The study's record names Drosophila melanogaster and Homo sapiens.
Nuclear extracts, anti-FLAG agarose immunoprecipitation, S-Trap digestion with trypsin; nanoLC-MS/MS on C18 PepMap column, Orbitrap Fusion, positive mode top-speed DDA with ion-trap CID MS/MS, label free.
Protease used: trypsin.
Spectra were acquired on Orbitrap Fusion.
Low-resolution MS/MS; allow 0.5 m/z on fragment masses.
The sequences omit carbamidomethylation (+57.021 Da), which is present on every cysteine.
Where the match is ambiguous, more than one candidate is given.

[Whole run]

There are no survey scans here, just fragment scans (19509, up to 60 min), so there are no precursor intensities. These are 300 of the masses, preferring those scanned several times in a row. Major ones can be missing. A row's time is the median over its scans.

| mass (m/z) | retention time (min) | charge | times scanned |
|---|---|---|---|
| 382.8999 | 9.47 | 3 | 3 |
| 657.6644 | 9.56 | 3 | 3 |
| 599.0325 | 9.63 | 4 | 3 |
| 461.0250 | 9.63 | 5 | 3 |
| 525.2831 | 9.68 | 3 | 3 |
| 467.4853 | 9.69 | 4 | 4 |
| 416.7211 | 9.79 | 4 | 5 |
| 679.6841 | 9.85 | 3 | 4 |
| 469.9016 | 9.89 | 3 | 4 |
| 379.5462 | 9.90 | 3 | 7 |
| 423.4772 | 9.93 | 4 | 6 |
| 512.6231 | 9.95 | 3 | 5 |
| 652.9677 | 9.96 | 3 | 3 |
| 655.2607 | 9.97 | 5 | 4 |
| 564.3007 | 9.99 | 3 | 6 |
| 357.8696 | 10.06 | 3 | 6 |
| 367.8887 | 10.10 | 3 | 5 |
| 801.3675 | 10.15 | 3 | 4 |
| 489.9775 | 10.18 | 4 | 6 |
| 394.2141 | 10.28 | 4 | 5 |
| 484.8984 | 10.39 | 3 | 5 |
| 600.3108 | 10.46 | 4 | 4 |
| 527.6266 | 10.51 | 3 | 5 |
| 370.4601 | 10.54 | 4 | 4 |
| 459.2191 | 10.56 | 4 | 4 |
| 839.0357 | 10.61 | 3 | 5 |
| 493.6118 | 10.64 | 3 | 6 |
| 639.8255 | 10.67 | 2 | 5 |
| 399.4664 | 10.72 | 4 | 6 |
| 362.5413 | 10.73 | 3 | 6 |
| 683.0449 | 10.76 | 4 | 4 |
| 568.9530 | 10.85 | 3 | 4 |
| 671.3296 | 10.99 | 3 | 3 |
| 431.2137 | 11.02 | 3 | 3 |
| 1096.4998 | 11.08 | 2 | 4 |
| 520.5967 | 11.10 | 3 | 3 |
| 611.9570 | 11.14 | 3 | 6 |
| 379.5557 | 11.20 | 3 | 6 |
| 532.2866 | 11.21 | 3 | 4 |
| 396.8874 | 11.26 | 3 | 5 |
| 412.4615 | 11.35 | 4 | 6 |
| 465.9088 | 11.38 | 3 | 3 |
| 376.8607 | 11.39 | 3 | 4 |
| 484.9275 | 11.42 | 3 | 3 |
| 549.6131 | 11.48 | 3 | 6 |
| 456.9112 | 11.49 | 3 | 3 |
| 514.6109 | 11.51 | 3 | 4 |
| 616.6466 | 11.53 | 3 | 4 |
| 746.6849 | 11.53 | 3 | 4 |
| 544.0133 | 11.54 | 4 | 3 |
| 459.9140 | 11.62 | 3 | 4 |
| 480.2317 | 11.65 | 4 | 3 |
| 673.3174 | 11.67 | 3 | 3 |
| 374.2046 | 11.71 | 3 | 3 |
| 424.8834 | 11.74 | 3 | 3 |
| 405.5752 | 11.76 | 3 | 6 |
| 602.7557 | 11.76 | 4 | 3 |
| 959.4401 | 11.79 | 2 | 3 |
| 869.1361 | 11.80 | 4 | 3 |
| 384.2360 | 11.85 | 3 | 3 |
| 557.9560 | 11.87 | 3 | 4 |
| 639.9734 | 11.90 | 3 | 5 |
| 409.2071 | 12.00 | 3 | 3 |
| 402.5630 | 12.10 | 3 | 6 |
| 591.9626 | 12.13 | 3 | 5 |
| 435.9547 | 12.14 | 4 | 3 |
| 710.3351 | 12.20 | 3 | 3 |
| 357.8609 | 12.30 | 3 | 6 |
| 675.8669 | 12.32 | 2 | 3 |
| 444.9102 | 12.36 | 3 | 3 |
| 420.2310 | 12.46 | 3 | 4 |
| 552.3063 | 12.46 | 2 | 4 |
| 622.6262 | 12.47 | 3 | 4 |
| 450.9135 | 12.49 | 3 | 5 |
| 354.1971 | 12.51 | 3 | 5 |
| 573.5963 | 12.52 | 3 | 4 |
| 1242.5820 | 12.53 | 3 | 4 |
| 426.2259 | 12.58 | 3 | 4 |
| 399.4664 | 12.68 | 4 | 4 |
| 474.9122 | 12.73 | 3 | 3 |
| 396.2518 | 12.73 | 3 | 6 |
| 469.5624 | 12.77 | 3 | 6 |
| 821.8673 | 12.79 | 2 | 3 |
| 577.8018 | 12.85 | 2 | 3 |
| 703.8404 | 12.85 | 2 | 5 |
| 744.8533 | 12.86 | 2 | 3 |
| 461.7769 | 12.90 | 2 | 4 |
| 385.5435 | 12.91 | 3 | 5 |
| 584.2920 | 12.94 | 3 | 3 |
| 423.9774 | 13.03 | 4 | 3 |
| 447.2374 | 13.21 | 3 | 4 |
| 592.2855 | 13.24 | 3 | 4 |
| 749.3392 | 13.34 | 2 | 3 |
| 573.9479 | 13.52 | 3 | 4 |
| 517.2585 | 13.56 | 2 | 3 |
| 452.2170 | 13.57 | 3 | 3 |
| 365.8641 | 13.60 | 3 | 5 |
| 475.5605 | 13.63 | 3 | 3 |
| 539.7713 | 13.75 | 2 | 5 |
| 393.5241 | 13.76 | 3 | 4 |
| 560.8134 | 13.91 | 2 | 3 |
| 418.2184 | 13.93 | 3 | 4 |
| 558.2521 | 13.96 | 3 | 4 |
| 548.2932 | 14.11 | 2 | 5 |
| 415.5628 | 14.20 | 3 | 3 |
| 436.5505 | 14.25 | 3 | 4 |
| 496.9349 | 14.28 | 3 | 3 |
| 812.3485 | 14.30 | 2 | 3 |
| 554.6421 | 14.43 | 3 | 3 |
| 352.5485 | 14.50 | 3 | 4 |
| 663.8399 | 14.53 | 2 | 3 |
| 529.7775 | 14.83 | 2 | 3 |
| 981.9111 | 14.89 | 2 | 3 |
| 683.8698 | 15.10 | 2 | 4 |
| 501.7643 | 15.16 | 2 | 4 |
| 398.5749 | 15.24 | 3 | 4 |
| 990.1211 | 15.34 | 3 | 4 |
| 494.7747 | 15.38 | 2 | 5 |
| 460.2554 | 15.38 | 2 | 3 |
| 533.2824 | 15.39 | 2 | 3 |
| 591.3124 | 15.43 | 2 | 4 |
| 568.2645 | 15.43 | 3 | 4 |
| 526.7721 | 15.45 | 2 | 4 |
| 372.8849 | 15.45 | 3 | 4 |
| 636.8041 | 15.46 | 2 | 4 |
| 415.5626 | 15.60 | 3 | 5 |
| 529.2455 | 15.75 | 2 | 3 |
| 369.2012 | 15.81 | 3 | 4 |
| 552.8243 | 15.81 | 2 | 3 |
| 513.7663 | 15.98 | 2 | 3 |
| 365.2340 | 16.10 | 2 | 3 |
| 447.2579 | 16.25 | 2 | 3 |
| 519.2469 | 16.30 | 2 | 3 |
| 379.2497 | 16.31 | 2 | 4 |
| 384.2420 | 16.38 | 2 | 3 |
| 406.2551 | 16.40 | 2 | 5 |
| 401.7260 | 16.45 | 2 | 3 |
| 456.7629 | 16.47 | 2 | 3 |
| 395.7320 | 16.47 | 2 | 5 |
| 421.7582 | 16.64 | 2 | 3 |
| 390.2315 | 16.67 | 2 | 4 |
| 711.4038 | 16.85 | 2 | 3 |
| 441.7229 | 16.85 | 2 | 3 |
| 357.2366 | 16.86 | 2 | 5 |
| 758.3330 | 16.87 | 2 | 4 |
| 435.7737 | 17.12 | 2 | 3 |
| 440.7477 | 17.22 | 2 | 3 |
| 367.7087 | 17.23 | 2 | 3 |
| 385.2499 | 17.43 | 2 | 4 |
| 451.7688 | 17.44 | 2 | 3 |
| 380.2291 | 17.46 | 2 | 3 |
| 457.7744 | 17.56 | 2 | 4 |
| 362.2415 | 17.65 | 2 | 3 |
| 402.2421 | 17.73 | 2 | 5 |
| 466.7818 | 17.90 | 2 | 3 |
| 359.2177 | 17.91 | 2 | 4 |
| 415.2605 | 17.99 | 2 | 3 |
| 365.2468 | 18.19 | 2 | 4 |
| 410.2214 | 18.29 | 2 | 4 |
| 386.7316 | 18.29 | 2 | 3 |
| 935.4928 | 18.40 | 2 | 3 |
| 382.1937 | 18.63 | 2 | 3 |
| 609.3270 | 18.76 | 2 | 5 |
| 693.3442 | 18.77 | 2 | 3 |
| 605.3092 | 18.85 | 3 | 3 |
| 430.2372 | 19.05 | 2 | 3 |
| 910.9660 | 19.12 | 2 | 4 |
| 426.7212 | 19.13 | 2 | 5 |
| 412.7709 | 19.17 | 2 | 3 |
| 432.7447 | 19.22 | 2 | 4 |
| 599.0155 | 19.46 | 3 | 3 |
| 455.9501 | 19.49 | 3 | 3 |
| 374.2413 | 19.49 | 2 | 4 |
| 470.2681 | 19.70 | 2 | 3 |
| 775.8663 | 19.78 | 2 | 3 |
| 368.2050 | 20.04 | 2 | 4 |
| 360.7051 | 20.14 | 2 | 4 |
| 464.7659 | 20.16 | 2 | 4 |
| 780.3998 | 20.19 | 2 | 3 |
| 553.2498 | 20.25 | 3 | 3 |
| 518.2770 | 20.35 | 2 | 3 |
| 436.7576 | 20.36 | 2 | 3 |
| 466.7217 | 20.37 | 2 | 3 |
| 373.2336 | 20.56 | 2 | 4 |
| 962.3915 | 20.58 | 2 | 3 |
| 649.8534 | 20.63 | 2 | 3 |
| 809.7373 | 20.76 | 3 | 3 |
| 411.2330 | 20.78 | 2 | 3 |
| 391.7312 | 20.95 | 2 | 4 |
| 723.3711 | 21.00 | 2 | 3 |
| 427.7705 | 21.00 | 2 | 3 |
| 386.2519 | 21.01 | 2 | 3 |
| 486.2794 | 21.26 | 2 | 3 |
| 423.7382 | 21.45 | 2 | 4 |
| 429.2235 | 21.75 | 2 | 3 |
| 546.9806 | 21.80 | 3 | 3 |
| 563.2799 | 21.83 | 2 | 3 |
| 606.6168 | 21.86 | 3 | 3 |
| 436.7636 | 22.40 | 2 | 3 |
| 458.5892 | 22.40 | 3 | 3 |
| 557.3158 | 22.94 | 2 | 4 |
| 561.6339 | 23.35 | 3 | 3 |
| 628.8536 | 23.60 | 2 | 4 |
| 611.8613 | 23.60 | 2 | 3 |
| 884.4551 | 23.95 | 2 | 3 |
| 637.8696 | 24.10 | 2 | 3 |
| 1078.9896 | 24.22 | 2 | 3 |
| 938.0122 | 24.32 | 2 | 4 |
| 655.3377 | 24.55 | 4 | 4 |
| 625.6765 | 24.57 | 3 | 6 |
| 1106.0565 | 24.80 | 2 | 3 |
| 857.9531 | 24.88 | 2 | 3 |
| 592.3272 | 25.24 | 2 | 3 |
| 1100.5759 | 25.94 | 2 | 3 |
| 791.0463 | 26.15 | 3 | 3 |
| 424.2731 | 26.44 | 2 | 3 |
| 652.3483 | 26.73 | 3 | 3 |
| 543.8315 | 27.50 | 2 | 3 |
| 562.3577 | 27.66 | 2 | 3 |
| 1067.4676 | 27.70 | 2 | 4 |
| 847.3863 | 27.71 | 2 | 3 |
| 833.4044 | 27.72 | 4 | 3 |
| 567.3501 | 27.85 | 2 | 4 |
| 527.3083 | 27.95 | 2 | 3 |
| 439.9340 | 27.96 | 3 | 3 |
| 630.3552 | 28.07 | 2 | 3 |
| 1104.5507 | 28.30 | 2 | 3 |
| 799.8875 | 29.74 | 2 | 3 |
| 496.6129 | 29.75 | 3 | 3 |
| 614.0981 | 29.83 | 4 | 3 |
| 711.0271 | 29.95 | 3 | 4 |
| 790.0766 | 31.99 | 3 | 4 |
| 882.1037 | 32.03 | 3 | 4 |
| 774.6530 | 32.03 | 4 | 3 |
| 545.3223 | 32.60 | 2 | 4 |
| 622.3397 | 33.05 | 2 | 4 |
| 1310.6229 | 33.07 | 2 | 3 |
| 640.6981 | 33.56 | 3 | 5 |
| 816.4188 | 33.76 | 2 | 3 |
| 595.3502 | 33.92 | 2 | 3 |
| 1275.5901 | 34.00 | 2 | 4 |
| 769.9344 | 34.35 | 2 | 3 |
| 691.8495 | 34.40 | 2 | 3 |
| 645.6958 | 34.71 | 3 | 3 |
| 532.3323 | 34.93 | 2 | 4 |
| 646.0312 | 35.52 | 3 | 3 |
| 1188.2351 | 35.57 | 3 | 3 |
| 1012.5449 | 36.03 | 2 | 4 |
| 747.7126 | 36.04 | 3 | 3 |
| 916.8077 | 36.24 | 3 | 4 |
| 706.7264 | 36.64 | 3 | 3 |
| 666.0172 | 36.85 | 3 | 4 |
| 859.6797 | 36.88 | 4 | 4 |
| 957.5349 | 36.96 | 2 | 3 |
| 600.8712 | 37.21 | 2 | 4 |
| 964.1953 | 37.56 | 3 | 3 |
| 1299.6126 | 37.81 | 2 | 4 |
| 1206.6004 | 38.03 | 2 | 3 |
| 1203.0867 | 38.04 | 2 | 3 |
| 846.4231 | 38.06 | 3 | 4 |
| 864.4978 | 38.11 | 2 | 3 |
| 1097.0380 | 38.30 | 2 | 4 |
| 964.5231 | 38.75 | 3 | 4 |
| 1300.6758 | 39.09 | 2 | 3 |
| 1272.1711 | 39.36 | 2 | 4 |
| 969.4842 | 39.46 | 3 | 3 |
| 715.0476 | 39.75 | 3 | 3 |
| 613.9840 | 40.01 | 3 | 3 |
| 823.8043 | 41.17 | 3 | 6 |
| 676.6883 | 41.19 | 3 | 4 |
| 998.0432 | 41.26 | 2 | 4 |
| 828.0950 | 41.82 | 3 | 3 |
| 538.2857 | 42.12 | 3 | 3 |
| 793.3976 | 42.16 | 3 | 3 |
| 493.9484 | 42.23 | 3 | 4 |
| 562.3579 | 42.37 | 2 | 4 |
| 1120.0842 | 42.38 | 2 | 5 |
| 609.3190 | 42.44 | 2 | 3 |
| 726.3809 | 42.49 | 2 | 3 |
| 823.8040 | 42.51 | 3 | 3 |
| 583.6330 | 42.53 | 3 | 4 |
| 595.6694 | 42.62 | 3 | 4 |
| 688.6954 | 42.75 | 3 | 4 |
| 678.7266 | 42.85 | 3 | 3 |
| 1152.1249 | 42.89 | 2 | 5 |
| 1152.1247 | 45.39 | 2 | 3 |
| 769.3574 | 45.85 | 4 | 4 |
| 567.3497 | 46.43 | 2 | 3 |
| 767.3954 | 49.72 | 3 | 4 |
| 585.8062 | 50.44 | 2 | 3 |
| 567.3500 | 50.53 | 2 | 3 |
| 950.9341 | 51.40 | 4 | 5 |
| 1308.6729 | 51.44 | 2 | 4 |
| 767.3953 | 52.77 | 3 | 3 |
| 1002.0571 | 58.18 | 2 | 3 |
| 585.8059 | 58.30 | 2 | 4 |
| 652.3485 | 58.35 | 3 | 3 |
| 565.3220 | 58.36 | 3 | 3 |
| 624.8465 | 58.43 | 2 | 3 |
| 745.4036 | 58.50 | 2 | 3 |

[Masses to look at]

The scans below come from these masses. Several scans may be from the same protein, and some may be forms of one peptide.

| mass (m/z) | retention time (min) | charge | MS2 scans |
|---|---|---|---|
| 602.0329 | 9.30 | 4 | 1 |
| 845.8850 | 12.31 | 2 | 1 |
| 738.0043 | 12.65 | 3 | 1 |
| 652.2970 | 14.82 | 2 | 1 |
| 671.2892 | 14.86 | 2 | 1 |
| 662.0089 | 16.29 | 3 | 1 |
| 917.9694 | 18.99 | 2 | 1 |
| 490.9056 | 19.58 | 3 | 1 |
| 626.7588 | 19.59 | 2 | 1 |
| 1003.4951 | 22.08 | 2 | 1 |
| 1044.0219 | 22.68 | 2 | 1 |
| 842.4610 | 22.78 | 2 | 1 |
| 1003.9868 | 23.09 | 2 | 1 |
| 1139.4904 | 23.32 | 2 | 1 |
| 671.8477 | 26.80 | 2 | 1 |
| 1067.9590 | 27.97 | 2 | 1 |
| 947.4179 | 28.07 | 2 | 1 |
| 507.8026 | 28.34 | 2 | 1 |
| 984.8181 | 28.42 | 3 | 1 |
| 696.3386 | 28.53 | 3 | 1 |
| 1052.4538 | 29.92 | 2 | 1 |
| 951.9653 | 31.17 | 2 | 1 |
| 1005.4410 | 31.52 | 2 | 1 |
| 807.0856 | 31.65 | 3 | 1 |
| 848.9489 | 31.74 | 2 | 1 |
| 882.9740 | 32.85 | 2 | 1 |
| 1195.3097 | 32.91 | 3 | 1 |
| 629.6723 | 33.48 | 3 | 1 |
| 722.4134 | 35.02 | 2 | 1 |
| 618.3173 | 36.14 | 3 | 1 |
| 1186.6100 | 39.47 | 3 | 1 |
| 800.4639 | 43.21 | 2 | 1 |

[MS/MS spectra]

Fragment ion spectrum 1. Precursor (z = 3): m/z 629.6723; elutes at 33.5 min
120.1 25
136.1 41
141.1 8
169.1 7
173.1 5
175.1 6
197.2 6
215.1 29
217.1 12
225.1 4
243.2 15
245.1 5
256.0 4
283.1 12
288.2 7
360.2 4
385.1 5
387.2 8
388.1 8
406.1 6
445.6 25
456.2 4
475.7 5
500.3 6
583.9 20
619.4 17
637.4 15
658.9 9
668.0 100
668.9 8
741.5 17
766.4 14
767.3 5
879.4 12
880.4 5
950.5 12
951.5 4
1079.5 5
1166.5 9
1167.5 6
Fragment matches:
mz,ion
175.1,y1
288.2,y2
387.2,y3
500.3,y4
637.4,y5
766.4,y6
950.5,y8
475.7,y8++
1079.5,y9
1166.5,y10
583.9,y10++
668.0,y12++
445.6,y12+++
741.5,y13++
243.2,b2
406.1,b3
658.9,y12-H2O++
225.1,b2-H2O
388.1,b3-H2O
215.1,a2
619.4,y11++ or y5-H2O
879.4,y7 or y15++
120.1,imm(F)
136.1,imm(Y)
767.3,y6 isotope
951.5,y8 isotope
1167.5,y10 isotope
Potential peptides:
1) ELYFPASEALEHLVLR - confident, 99%

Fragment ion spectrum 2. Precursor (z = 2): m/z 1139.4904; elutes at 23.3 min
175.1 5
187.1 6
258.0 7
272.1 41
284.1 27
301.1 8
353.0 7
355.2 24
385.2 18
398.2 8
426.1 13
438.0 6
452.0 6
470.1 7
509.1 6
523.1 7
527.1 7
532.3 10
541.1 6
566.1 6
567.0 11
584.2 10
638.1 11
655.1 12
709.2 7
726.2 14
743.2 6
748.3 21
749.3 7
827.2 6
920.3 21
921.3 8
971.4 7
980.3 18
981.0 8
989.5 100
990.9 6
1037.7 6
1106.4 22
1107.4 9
Fragment matches:
mz,ion
175.1,y1
272.1,y2
385.2,y3
532.3,y4
748.3,y6
920.3,y8
1106.4,y10
989.5,y19++
187.1,b2
301.1,b3
398.2,b4
584.2,b6
655.1,b7
726.2,b8
827.2,b9
980.3,y19-H2O++
284.1,b3-NH3
438.0,b5-NH3
566.1,b6-H2O
567.0,b6-NH3
638.1,b7-NH3
709.2,b8-NH3
749.3,y6 isotope
921.3,y8 isotope
1107.4,y10 isotope
Potential peptides:
1) DANPGEAATTDEGEGDSEFLPR - confident, 99%

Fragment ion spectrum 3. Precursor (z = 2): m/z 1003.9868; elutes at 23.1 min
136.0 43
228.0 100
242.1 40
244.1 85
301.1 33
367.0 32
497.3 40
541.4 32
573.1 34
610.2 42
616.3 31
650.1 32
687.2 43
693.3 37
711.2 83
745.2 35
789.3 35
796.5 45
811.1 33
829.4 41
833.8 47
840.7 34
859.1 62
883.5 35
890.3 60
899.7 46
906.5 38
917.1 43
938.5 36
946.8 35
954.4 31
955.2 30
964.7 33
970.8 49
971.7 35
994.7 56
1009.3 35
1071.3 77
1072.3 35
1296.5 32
Fragment matches:
mz,ion
244.1,y2
573.1,y5
687.2,y6
859.1,y8
1071.3,y10
1296.5,y12
833.8,y16++
890.3,y17++
228.0,b2
711.2,b7
994.7,prec-H2O++
1072.3,y10 isotope
Potential peptides:
1) LNLPDSAPQPN[+0.9840]GDNELSPK - probable, 85%
2) none of these - unlikely, 15%

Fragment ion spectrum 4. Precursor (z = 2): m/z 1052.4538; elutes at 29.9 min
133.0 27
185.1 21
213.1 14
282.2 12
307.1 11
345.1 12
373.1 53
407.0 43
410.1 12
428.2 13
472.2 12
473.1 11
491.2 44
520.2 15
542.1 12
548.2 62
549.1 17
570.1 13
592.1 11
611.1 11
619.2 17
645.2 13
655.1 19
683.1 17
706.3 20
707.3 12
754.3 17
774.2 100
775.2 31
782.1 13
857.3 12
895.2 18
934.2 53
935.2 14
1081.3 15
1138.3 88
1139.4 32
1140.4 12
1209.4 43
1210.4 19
Fragment matches:
mz,ion
307.1,y2
491.2,y4
548.2,y5
774.2,y7
934.2,y8
1081.3,y9
1138.3,y10
570.1,y10++
1209.4,y11
213.1,b2
373.1,b3
619.2,b5
782.1,b6
895.2,b7
857.3,y15-H2O++
185.1,a2
345.1,a3
754.3,a6
549.1,y5 isotope
775.2,y7 isotope
935.2,y8 isotope
1139.4,y10 isotope
1210.4,y11 isotope
Potential peptides:
1) VLCMDYLAGFCPEGPSCK - confident, 99%

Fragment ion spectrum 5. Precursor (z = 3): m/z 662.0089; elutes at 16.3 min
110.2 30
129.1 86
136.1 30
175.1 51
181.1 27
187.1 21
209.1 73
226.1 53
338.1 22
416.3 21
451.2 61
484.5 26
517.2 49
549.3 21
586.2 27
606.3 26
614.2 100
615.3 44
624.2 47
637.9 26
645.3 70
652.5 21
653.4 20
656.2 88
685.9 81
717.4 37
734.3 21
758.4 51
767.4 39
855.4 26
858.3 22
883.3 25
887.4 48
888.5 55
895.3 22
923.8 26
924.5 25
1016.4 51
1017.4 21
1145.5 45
Fragment matches:
mz,ion
175.1,y1
416.3,y3
517.2,y4
645.3,y5
758.4,y6
887.4,y7
1016.4,y8
1145.5,y9
685.9,y11++
767.4,y12++
888.5,y14++
923.8,y15++
209.1,b2
338.1,b3
451.2,b4
226.1,b4++
614.2,b5
549.3,b9++
734.3,b12++
181.1,a2
586.2,a5
656.2,prec-H2O+++
136.1,imm(Y)
615.3,b5 isotope
1017.4,y8 isotope
Potential peptides:
1) HAEIYPKEEELQTIQR - confident, 99%

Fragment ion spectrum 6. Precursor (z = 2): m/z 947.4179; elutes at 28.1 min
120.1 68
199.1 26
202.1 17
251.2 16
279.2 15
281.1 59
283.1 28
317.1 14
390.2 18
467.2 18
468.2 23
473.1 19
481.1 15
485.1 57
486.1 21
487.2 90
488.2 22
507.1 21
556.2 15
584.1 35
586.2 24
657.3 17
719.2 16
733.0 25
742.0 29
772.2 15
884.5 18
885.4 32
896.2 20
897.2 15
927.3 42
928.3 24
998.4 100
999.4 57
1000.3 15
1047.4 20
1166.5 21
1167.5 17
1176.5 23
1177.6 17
Fragment matches:
mz,ion
281.1,y2
896.2,y8
584.1,b5
927.3,b8
998.4,b9
1166.5,b11
199.1,a2
556.2,a5
120.1,imm(F)
928.3,b8 isotope
999.4,b9 isotope
1167.5,b11 isotope
Potential peptides:
1) LIGYHDLDAPANSDMFD - probable, 90%

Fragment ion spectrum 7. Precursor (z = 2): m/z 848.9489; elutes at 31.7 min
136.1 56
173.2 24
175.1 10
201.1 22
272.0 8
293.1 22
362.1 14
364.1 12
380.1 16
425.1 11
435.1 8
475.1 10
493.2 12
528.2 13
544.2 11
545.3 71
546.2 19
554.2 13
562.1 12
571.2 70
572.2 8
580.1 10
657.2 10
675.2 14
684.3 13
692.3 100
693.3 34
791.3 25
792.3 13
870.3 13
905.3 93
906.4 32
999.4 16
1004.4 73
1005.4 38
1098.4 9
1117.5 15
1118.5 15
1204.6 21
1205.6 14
Fragment matches:
mz,ion
175.1,y1
545.3,y5
692.3,y6
791.3,y7
905.3,y8
1004.4,y9
1117.5,y10
1204.6,y11
201.1,b2
364.1,b3
493.2,b4
580.1,b5
528.2,y5-NH3
475.1,b4-H2O
562.1,b5-H2O
173.2,a2
675.2,b6-H2O or y6-NH3
136.1,imm(Y)
546.2,y5 isotope
1205.6,y11 isotope
Potential peptides:
1) SLYESLVNVFPTTAR - confident, 99%

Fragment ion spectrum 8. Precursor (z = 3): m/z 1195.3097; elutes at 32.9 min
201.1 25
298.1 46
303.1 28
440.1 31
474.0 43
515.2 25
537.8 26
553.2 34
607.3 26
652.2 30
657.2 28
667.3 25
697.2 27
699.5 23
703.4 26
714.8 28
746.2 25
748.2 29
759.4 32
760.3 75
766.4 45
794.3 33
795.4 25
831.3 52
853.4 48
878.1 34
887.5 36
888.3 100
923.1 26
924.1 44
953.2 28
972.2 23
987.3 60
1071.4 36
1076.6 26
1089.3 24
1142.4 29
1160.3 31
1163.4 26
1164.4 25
Fragment matches:
mz,ion
474.0,y4
760.3,y7
831.3,y8
888.3,y9
987.3,y10
440.1,b4
553.2,b5
1163.4,b11
887.5,b16++
923.1,b17++
1071.4,b20++
Potential peptides:
1) HNTSLLEN[+0.9840]GPVLQQQLAVTPTVAAIVGAGTQAQQK - likely, 70%
2) none of these - unlikely, 30%

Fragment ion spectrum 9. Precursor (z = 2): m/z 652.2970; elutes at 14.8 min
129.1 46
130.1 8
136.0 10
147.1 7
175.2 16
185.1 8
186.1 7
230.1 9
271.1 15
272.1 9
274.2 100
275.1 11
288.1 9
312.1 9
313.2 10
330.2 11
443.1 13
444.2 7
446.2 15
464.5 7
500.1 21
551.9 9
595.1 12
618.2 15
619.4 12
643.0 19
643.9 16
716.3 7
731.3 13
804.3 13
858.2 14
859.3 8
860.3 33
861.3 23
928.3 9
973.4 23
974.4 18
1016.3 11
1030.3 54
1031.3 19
Fragment matches:
mz,ion
175.2,y1
274.2,y2
446.2,y4
618.2,y6
804.3,y7
1016.3,y9
288.1,b2
500.1,b4
858.2,b7
1030.3,b9
271.1,b2-NH3
859.3,b7 isotope
1031.3,b9 isotope
Potential peptides:
1) MRPDWGDGDVR - confident, 99%

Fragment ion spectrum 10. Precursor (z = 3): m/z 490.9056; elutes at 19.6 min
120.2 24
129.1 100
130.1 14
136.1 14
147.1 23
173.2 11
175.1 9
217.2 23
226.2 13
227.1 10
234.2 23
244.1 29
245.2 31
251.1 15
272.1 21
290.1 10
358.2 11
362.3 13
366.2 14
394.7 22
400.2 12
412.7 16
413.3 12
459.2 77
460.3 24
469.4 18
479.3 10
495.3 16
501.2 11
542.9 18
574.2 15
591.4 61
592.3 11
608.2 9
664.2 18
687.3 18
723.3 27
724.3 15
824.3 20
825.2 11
Fragment matches:
mz,ion
147.1,y1
234.2,y2
459.2,y4
574.2,y5
687.3,y6
824.3,y7
412.7,y7++
469.4,y8++
542.9,y9++
591.4,y10++
290.1,b2
129.1,y1-H2O
362.3,y3 or y9+++
460.3,y4 isotope
825.2,y7 isotope
Potential peptides:
1) ECPFLHIDPQSK - confident, 99%

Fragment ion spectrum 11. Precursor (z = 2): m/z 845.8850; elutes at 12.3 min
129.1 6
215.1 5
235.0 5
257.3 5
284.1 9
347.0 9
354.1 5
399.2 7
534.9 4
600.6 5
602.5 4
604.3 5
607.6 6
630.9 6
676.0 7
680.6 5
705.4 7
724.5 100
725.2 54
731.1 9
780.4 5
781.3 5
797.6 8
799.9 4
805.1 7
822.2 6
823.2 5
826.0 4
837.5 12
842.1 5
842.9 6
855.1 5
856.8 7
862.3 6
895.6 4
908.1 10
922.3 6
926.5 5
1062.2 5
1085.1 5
Fragment matches: none
Potential peptides: no confident match

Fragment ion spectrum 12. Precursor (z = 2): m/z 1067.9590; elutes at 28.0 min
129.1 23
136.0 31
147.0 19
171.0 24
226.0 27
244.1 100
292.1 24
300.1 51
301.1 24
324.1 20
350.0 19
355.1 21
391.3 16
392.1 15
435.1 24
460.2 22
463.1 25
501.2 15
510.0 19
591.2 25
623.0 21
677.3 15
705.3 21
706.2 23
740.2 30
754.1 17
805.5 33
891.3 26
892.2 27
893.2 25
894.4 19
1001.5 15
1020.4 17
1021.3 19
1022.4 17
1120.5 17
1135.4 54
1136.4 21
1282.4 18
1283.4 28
Fragment matches: none
Potential peptides: unassigned

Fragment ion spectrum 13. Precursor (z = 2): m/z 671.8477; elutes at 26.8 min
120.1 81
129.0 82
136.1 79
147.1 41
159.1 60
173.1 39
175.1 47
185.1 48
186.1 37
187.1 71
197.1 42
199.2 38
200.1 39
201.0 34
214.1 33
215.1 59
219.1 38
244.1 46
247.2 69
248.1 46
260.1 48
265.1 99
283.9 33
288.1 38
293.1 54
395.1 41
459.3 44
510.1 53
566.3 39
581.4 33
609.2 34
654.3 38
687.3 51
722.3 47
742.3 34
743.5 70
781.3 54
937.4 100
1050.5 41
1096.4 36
Fragment matches:
mz,ion
147.1,y1
248.1,y2
510.1,y4
609.2,y5
722.3,y6
937.4,y8
1050.5,y9
293.1,b2
129.0,y1-H2O
265.1,a2
120.1,imm(F)
136.1,imm(Y)
Potential peptides:
1) EYISQLVFDTK - confident, 98%

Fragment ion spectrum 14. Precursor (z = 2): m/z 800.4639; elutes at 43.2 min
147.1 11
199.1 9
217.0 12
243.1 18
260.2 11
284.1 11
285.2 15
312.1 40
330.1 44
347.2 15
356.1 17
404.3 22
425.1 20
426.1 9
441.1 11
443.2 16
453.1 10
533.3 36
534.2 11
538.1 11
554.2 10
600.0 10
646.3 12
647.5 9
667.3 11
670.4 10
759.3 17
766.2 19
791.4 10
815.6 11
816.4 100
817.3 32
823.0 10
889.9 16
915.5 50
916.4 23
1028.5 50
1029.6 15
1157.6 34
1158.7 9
Fragment matches:
mz,ion
147.1,y1
260.2,y2
347.2,y3
404.3,y4
533.3,y5
646.3,y6
759.3,y7
816.4,y8
915.5,y9
1028.5,y10
1157.6,y11
217.0,b2
330.1,b3
443.2,b4
243.1,y2-NH3
199.1,b2-H2O
312.1,b3-H2O
425.1,b4-H2O
554.2,b5-H2O
667.3,b6-H2O
791.4,prec-H2O++
534.2,y5 isotope
817.3,y8 isotope
916.4,y9 isotope
1029.6,y10 isotope
1158.7,y11 isotope
Potential peptides:
1) ESILELVGLLEGSLK - confident, 99%

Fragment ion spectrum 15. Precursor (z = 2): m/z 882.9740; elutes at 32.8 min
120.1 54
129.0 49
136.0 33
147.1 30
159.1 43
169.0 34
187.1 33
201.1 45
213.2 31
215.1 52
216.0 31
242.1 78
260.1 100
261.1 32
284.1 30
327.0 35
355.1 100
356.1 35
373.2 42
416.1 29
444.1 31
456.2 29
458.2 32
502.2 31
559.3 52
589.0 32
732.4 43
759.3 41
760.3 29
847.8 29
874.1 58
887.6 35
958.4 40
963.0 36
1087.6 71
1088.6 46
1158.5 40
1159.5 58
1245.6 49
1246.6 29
Fragment matches:
mz,ion
147.1,y1
444.1,y4
559.3,y5
759.3,y7
416.1,y8++
958.4,y9
1087.6,y10
1158.5,y11
1245.6,y12
159.1,b2
129.0,y1-H2O
502.2,b5-H2O
242.1,y2-H2O or b3-H2O
260.1,y2 or b3
355.1,b4-H2O or y3-H2O
373.2,y3 or b4
874.1,prec-H2O++
120.1,imm(F)
1088.6,y10 isotope
1246.6,y12 isotope
Potential peptides:
1) SATIFSAEQATVDAILK - confident, 98%

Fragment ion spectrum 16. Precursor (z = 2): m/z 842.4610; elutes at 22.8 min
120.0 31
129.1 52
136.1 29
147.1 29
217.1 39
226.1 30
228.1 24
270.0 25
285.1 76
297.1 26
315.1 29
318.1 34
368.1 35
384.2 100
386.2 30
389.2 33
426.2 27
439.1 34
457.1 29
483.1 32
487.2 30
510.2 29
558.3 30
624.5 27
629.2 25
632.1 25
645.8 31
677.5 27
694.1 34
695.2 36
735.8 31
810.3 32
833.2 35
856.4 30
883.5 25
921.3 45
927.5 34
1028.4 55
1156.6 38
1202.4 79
Fragment matches:
mz,ion
487.2,y4
558.3,y5
629.2,y6
856.4,y8
927.5,y9
1028.4,y10
1156.6,y11
735.8,y15++
315.1,b4
386.2,b5
457.1,b6
285.1,y2-H2O
297.1,b4-H2O
368.1,b5-H2O
439.1,b6-H2O
510.2,b7-H2O
833.2,prec-H2O++
Potential peptides:
1) AAATAAAQTANLAAALQR - confident, 99%

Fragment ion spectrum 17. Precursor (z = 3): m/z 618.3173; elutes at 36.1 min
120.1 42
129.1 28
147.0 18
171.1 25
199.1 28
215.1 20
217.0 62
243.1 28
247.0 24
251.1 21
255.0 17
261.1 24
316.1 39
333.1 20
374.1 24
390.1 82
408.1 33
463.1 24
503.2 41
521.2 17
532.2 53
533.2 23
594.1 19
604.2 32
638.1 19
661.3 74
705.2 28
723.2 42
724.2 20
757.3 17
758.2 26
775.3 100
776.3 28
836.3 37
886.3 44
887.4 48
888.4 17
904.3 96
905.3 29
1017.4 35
Fragment matches:
mz,ion
147.0,y1
333.1,y3
390.1,y4
503.2,y5
604.2,y6
661.3,y7
775.3,y8
904.3,y9
1017.4,y10
217.0,b2
316.1,b3
463.1,b4
594.1,b5
723.2,b6
836.3,b7
129.1,y1-H2O
757.3,y8-H2O
705.2,b6-H2O
120.1,imm(F)
724.2,b6 isotope
776.3,y8 isotope
905.3,y9 isotope
Potential peptides:
1) TDVFMELLENGTIGSVK - confident, 99%

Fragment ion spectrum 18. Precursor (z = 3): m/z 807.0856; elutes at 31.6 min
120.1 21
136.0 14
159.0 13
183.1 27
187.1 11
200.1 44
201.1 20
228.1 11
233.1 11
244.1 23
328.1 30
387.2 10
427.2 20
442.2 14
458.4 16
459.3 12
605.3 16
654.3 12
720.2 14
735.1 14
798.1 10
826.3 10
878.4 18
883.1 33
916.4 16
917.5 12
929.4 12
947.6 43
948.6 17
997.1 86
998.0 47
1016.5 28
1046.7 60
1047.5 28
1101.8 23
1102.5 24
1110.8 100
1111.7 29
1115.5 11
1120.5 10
Fragment matches:
mz,ion
605.3,y5
878.4,y7
1120.5,y9
826.3,y13++
883.1,y14++
947.6,y15++
997.1,y16++
1046.7,y17++
1110.8,y18++
200.1,b2
328.1,b3
427.2,b4
1101.8,y18-H2O++
183.1,b2-NH3
136.0,imm(Y)
159.0,imm(W)
Potential peptides:
1) AQQVVELRPYDIESWSVMIR - probable, 90%

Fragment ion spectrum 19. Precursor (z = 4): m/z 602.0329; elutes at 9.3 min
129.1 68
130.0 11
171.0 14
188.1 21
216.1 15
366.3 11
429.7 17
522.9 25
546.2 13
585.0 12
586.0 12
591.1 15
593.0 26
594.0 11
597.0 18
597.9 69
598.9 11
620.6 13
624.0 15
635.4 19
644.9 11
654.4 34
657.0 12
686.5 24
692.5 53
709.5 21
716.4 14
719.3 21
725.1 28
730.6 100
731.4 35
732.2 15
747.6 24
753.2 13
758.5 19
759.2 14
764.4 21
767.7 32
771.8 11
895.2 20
Fragment matches:
mz,ion
546.2,y5
730.6,y7
429.7,y8++
522.9,y10++
644.9,y12++
709.5,y13++
895.2,y17++
654.4,y19+++
692.5,y20+++
216.1,b2
624.0,b12++
129.1,y1-H2O
188.1,a2
597.9,prec-H2O++++
731.4,y7 isotope
Potential peptides:
1) NTDNGDGSKVEEDGEKPSVGKDK - confident, 99%

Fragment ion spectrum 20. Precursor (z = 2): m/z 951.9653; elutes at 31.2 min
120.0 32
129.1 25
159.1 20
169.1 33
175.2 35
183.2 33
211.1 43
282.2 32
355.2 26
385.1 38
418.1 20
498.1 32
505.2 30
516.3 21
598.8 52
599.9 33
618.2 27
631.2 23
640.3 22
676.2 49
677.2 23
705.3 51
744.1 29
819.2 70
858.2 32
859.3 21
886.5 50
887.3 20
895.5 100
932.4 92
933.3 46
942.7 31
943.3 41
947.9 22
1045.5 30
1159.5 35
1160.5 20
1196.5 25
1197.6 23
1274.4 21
Fragment matches:
mz,ion
175.2,y1
418.1,y3
505.2,y4
618.2,y5
705.3,y6
819.2,y7
932.4,y8
1045.5,y9
1159.5,y10
1274.4,y11
895.5,y16++
211.1,b2
282.2,b3
498.1,b5
744.1,b7
858.2,b8
183.2,a2
355.2,a4
942.7,prec-H2O++
859.3,b8 isotope
933.3,y8 isotope
1160.5,y10 isotope
Potential peptides:
1) LPATDMDNILNSLSNER - confident, 99%

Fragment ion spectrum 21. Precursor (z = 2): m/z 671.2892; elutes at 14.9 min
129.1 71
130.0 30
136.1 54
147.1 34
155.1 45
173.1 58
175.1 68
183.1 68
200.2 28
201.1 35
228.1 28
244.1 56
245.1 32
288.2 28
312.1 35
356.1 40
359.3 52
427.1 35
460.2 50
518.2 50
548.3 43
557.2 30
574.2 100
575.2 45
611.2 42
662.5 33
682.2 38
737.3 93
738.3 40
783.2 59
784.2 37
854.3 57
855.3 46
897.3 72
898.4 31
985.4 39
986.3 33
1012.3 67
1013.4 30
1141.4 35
Fragment matches:
mz,ion
175.1,y1
288.2,y2
359.3,y3
460.2,y4
574.2,y5
737.3,y6
897.3,y7
1012.3,y8
1141.4,y9
201.1,b2
557.2,y5-NH3
183.1,b2-H2O
312.1,b3-H2O
427.1,b4-H2O
173.1,a2
662.5,prec-H2O++
136.1,imm(Y)
575.2,y5 isotope
738.3,y6 isotope
898.4,y7 isotope
1013.4,y8 isotope
Potential peptides:
1) EAEDCYNTALR - confident, 99%

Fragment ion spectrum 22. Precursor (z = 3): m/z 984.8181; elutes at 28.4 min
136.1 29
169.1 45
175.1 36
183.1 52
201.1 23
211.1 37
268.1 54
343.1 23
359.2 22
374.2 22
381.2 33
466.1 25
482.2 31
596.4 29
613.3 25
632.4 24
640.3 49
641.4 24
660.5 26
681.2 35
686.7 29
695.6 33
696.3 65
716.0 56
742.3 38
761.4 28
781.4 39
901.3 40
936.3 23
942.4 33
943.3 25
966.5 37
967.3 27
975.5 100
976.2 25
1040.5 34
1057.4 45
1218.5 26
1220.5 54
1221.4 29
Fragment matches:
mz,ion
175.1,y1
466.1,y3
613.3,y4
742.3,y5
942.4,y7
1057.4,y8
1220.5,y9
716.0,y11++
781.4,y12++
169.1,b2
268.1,b3
381.2,b4
482.2,b5
966.5,b9
596.4,b11++
696.3,b13++
761.4,b14++
136.1,imm(Y)
943.3,y7 isotope
1221.4,y9 isotope
Potential peptides:
1) APVLTPSHYPQAQMPIYDTVEFYQR via the M+1 peak - confident, 98%

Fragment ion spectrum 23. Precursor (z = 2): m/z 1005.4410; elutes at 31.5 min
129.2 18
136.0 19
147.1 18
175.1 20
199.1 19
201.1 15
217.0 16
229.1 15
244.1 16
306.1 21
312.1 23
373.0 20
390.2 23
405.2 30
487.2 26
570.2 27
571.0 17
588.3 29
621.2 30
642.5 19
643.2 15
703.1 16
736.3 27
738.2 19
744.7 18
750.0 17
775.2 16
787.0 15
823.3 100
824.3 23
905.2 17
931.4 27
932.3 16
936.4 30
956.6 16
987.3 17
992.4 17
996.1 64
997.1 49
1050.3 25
Fragment matches:
mz,ion
175.1,y1
306.1,y2
405.2,y3
621.2,y5
736.3,y6
823.3,y7
936.4,y8
1050.3,y9
487.2,b4
588.3,b5
570.2,b5-H2O
996.1,prec-H2O++
824.3,y7 isotope
Potential peptides:
1) [-17.0265]-QFLDTQDENISDSEVMR - confident, 99%

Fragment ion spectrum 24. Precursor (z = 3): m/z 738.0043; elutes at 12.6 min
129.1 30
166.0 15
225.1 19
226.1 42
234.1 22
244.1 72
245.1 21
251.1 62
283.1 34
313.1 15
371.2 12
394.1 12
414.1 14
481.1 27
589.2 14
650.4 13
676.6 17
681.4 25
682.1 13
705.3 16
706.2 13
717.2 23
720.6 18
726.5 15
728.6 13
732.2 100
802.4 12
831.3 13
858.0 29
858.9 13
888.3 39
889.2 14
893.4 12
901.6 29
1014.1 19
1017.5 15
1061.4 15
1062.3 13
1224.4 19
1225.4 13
Fragment matches:
mz,ion
244.1,y2
717.2,y6
831.3,y7
888.3,y8
1017.5,y9
858.0,y15++
901.6,y16++
1014.1,y18++
676.6,y18+++
283.1,b3
129.1,y1-H2O
226.1,y2-H2O
394.1,b4-NH3
481.1,b5-NH3
705.3,b7-H2O
589.2,b11-H2O++
732.2,prec-H2O+++
889.2,y8 isotope
Potential peptides:
1) QGPQSPKLDEDEGNENTEPK - probable, 90%

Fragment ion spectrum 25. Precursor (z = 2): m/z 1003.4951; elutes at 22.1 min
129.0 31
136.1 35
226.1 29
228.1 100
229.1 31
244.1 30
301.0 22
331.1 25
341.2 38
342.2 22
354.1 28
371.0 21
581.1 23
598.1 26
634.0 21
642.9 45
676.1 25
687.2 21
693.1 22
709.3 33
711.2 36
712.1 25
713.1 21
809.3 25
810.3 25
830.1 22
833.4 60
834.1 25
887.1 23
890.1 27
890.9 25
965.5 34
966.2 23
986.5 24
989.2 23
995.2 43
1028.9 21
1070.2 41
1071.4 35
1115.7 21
Against scan 3, the neutral mass is about 0.98 Da lighter. Shared peaks include scan 3's b2, b7, y2, y6, y16++ and y17++.
Fragment matches:
mz,ion
244.1,y2
331.1,y3
687.2,y6
833.4,y16++
890.1,y17++
228.1,b2
341.2,b3
711.2,b7
129.0,y1-H2O
226.1,y2-H2O
693.1,b7-H2O
Potential peptides:
1) LNLPDSAPQPNGDNELSPK - probable, 90%

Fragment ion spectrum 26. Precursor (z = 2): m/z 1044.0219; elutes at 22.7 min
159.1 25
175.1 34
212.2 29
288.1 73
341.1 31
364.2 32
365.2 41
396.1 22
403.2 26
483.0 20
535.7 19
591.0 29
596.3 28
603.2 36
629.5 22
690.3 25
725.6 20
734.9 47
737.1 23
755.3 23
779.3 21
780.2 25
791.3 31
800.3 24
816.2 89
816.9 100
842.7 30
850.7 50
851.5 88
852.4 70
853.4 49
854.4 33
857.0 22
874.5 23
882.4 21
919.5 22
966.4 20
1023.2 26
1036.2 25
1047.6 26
Fragment matches:
mz,ion
175.1,y1
288.1,y2
403.2,y3
603.2,y5
690.3,y6
791.3,y7
919.5,y8
1047.6,y9
850.7,y15++
159.1,b2
780.2,b8-H2O
Potential peptides:
1) SAIDPNSLNQQQTSSIDLR - confident, 99%

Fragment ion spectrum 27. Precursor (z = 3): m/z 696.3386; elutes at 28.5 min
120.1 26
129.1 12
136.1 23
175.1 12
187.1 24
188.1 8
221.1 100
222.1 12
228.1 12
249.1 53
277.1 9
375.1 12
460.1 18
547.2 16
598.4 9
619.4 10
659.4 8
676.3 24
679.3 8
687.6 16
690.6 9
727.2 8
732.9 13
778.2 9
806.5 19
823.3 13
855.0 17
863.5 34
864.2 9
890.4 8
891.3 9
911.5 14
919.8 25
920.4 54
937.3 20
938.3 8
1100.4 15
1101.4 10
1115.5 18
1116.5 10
Fragment matches:
mz,ion
175.1,y1
460.1,y4
547.2,y5
676.3,y6
823.3,y7
937.3,y8
1100.4,y9
619.4,y10++
732.9,y12++
806.5,y13++
863.5,y14++
920.4,y15++
249.1,b2
221.1,a2
690.6,prec-H2O+++
120.1,imm(F)
136.1,imm(Y)
938.3,y8 isotope
1101.4,y9 isotope
Potential peptides:
1) TFLNFLNHYNFESPSTR - confident, 99%

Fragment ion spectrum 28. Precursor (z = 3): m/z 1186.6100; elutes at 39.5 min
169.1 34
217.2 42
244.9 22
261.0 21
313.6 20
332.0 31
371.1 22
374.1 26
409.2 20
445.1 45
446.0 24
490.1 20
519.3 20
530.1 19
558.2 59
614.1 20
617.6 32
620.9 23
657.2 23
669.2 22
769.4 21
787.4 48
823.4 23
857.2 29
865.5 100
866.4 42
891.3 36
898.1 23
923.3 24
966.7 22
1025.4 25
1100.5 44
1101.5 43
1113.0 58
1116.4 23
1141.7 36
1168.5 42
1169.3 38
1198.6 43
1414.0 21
Fragment matches:
mz,ion
490.1,y4
787.4,y7
1100.5,y10
865.5,y15++
923.3,y16++
1113.0,y20++
1141.7,y21++
1198.6,y22++
1414.0,y26++
244.9,b2
374.1,b3
445.1,b4
558.2,b5
857.2,b17++
769.4,y7-H2O
217.2,a2
Potential peptides:
1) IMEALSSGFLINGPGLLDPCEKDPTDALLELTK - probable, 90%

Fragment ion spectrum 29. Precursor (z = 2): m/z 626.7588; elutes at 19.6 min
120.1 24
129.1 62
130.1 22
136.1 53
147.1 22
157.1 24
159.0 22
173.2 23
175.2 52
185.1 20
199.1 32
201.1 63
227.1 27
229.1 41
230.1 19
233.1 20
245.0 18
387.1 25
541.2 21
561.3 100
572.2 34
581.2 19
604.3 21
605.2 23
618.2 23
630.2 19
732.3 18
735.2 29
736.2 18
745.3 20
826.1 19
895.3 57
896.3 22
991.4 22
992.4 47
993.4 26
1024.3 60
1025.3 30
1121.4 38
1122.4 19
Fragment matches:
mz,ion
175.2,y1
572.2,y4
735.2,y5
895.3,y6
1024.3,y7
1121.4,y8
561.3,y8++
229.1,b2
991.4,b7
157.1,y1-H2O
245.0,y2-NH3
201.1,a2
120.1,imm(F)
136.1,imm(Y)
896.3,y6 isotope
1025.3,y7 isotope
1122.4,y8 isotope
Potential peptides:
1) MPECYFYSR - confident, 99%

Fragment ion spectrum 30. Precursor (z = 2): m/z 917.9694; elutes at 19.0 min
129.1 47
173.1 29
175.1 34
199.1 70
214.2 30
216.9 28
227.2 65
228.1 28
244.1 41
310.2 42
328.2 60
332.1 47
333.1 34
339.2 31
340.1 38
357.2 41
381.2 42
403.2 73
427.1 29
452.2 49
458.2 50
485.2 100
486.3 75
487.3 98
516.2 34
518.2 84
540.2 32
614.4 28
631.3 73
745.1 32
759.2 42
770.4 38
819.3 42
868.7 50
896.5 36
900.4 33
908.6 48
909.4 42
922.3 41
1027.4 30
Fragment matches:
mz,ion
332.1,y3
403.2,y4
518.2,y5
631.3,y6
922.3,y8
227.2,b2
328.2,b3
310.2,b3-H2O
381.2,b4-H2O
199.1,a2
Potential peptides:
1) LLTAAGGSNQYQIDAGQK - probable, 90%

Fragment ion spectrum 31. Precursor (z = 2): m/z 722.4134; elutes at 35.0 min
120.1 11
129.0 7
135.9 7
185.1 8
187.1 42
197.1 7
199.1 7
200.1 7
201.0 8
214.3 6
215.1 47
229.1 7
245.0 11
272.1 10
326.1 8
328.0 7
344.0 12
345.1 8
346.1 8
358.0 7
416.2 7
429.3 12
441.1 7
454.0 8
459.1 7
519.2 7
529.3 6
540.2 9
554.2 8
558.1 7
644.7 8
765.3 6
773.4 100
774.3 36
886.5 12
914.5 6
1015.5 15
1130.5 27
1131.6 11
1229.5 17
Fragment matches:
mz,ion
345.1,y3
416.2,y4
529.3,y5
773.4,y7
886.5,y8
1015.5,y9
1130.5,y10
1229.5,y11
215.1,b2
429.3,b4
558.1,b5
229.1,y2-NH3
328.0,y3-NH3
197.1,b2-H2O
540.2,b5-H2O
187.1,a2
120.1,imm(F)
774.3,y7 isotope
1131.6,y10 isotope
Potential peptides:
1) TLVDEIPFLAVAR - confident, 99%

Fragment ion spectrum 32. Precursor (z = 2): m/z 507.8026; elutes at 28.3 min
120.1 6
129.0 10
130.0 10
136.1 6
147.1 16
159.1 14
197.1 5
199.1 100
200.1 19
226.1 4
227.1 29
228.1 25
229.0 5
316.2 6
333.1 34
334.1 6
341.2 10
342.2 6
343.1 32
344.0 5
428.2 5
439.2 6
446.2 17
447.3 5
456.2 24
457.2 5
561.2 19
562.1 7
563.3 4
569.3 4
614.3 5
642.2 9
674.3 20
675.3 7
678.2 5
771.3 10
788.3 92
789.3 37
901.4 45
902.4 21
Fragment matches:
mz,ion
147.1,y1
333.1,y2
446.2,y3
561.2,y4
674.3,y5
788.3,y6
901.4,y7
227.1,b2
341.2,b3
569.3,b5
129.0,y1-H2O
316.2,y2-NH3
428.2,y3-H2O
771.3,y6-NH3
199.1,a2
159.1,imm(W)
447.3,y3 isotope
562.1,y4 isotope
675.3,y5 isotope
789.3,y6 isotope
902.4,y7 isotope
Potential peptides:
1) ILNIDLWK - confident, 99%

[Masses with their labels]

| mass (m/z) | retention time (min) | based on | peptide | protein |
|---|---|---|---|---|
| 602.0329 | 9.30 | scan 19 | NTDNGDGSKVEEDGEKPSVGKDK | Ars2 |
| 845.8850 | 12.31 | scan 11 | not assigned | - |
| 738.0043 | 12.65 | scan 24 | QGPQSPKLDEDEGNENTEPK | Ars2 |
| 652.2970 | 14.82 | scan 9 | MRPDWGDGDVR | Ars2 |
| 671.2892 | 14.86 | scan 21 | EAEDCYNTALR | sxc |
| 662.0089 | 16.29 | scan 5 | HAEIYPKEEELQTIQR | Zn72D |
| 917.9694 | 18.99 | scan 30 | LLTAAGGSNQYQIDAGQK | eco |
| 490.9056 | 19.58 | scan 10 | ECPFLHIDPQSK | Clp |
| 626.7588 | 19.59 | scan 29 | MPECYFYSR | Clp |
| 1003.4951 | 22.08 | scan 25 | LNLPDSAPQPNGDNELSPK | su(f) |
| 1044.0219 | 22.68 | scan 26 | SAIDPNSLNQQQTSSIDLR | Not3 |
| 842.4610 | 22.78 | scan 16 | AAATAAAQTANLAAALQR | tai |
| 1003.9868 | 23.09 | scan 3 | LNLPDSAPQPN[+0.9840]GDNELSPK | su(f) |
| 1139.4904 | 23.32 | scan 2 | DANPGEAATTDEGEGDSEFLPR | Zn72D |
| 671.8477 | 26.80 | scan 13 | EYISQLVFDTK | Gcn5 |
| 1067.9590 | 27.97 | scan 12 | not assigned | - |
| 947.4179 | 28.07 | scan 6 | LIGYHDLDAPANSDMFD | Ars2 |
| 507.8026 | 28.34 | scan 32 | ILNIDLWK | su(f) |
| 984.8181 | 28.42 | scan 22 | APVLTPSHYPQAQMPIYDTVEFYQR via the M+1 peak | Not3 |
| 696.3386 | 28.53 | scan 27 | TFLNFLNHYNFESPSTR | Gcn5 |
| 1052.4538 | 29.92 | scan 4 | VLCMDYLAGFCPEGPSCK | Clp |
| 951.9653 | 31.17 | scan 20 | LPATDMDNILNSLSNER | eco |
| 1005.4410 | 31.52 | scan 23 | [-17.0265]-QFLDTQDENISDSEVMR | Ars2 |
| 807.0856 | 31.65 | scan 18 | AQQVVELRPYDIESWSVMIR | su(f) |
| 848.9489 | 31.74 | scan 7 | SLYESLVNVFPTTAR | su(f) |
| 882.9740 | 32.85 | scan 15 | SATIFSAEQATVDAILK | eco |
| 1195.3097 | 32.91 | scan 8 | HNTSLLEN[+0.9840]GPVLQQQLAVTPTVAAIVGAGTQAQQK (uncertain) | Not3, if the peptide is right |
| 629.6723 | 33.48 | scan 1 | ELYFPASEALEHLVLR | cDIP |
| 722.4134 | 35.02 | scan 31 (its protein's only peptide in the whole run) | TLVDEIPFLAVAR | Pp2C1 (rests on one peptide) |
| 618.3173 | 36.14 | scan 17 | TDVFMELLENGTIGSVK | Ars2 |
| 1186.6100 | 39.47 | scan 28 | IMEALSSGFLINGPGLLDPCEKDPTDALLELTK | Zn72D |
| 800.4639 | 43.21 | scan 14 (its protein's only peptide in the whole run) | ESILELVGLLEGSLK | Abl (rests on one peptide) |

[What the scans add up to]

- Scans 2, 5 and 28: 3 peptides of Zinc-finger protein at 72D, isoform B (Zn72D, Q86BI3, Drosophila melanogaster). These scans cover residues 501-516, 667-688 and 763-795 of its 884 residues.
- Scans 3, 7, 18, 25 and 32: 4 peptides of Protein suppressor of forked (su(f), P25991, Drosophila melanogaster). These scans cover residues 22-41, 53-67, 96-103 and 679-697 of its 765 residues.
- Scans 4, 10 and 29: 3 peptides of Cleavage and polyadenylation specificity factor subunit 4 (Clp, Q9VPT8, Drosophila melanogaster). These scans cover residues 95-103, 111-122 and 148-165 of its 296 residues.
- Scans 6, 9, 17, 19, 23 and 24: 6 peptides of Serrate RNA effector molecule homolog (Ars2, Q9V9K7, Drosophila melanogaster). These scans cover residues 92-102, 160-176, 227-243, 422-441, 469-491 and 927-943 of its 943 residues.
- Scans 13 and 27: 2 peptides of histone acetyltransferase (Gcn5, O76216, Drosophila melanogaster). These scans cover residues 247-263 and 508-518 of its 813 residues.
- Scans 15, 20 and 30: 3 peptides of N-acetyltransferase eco (eco, Q9VS50, Drosophila melanogaster). These scans cover residues 471-487, 636-652 and 830-847 of its 1052 residues.
- Scans 22 and 26: 2 peptides of CCR4-NOT transcription complex subunit 3 (Not3, Q7K126, Drosophila melanogaster). These scans cover residues 582-600 and 732-756 of its 844 residues. Scan 8 may belong here too.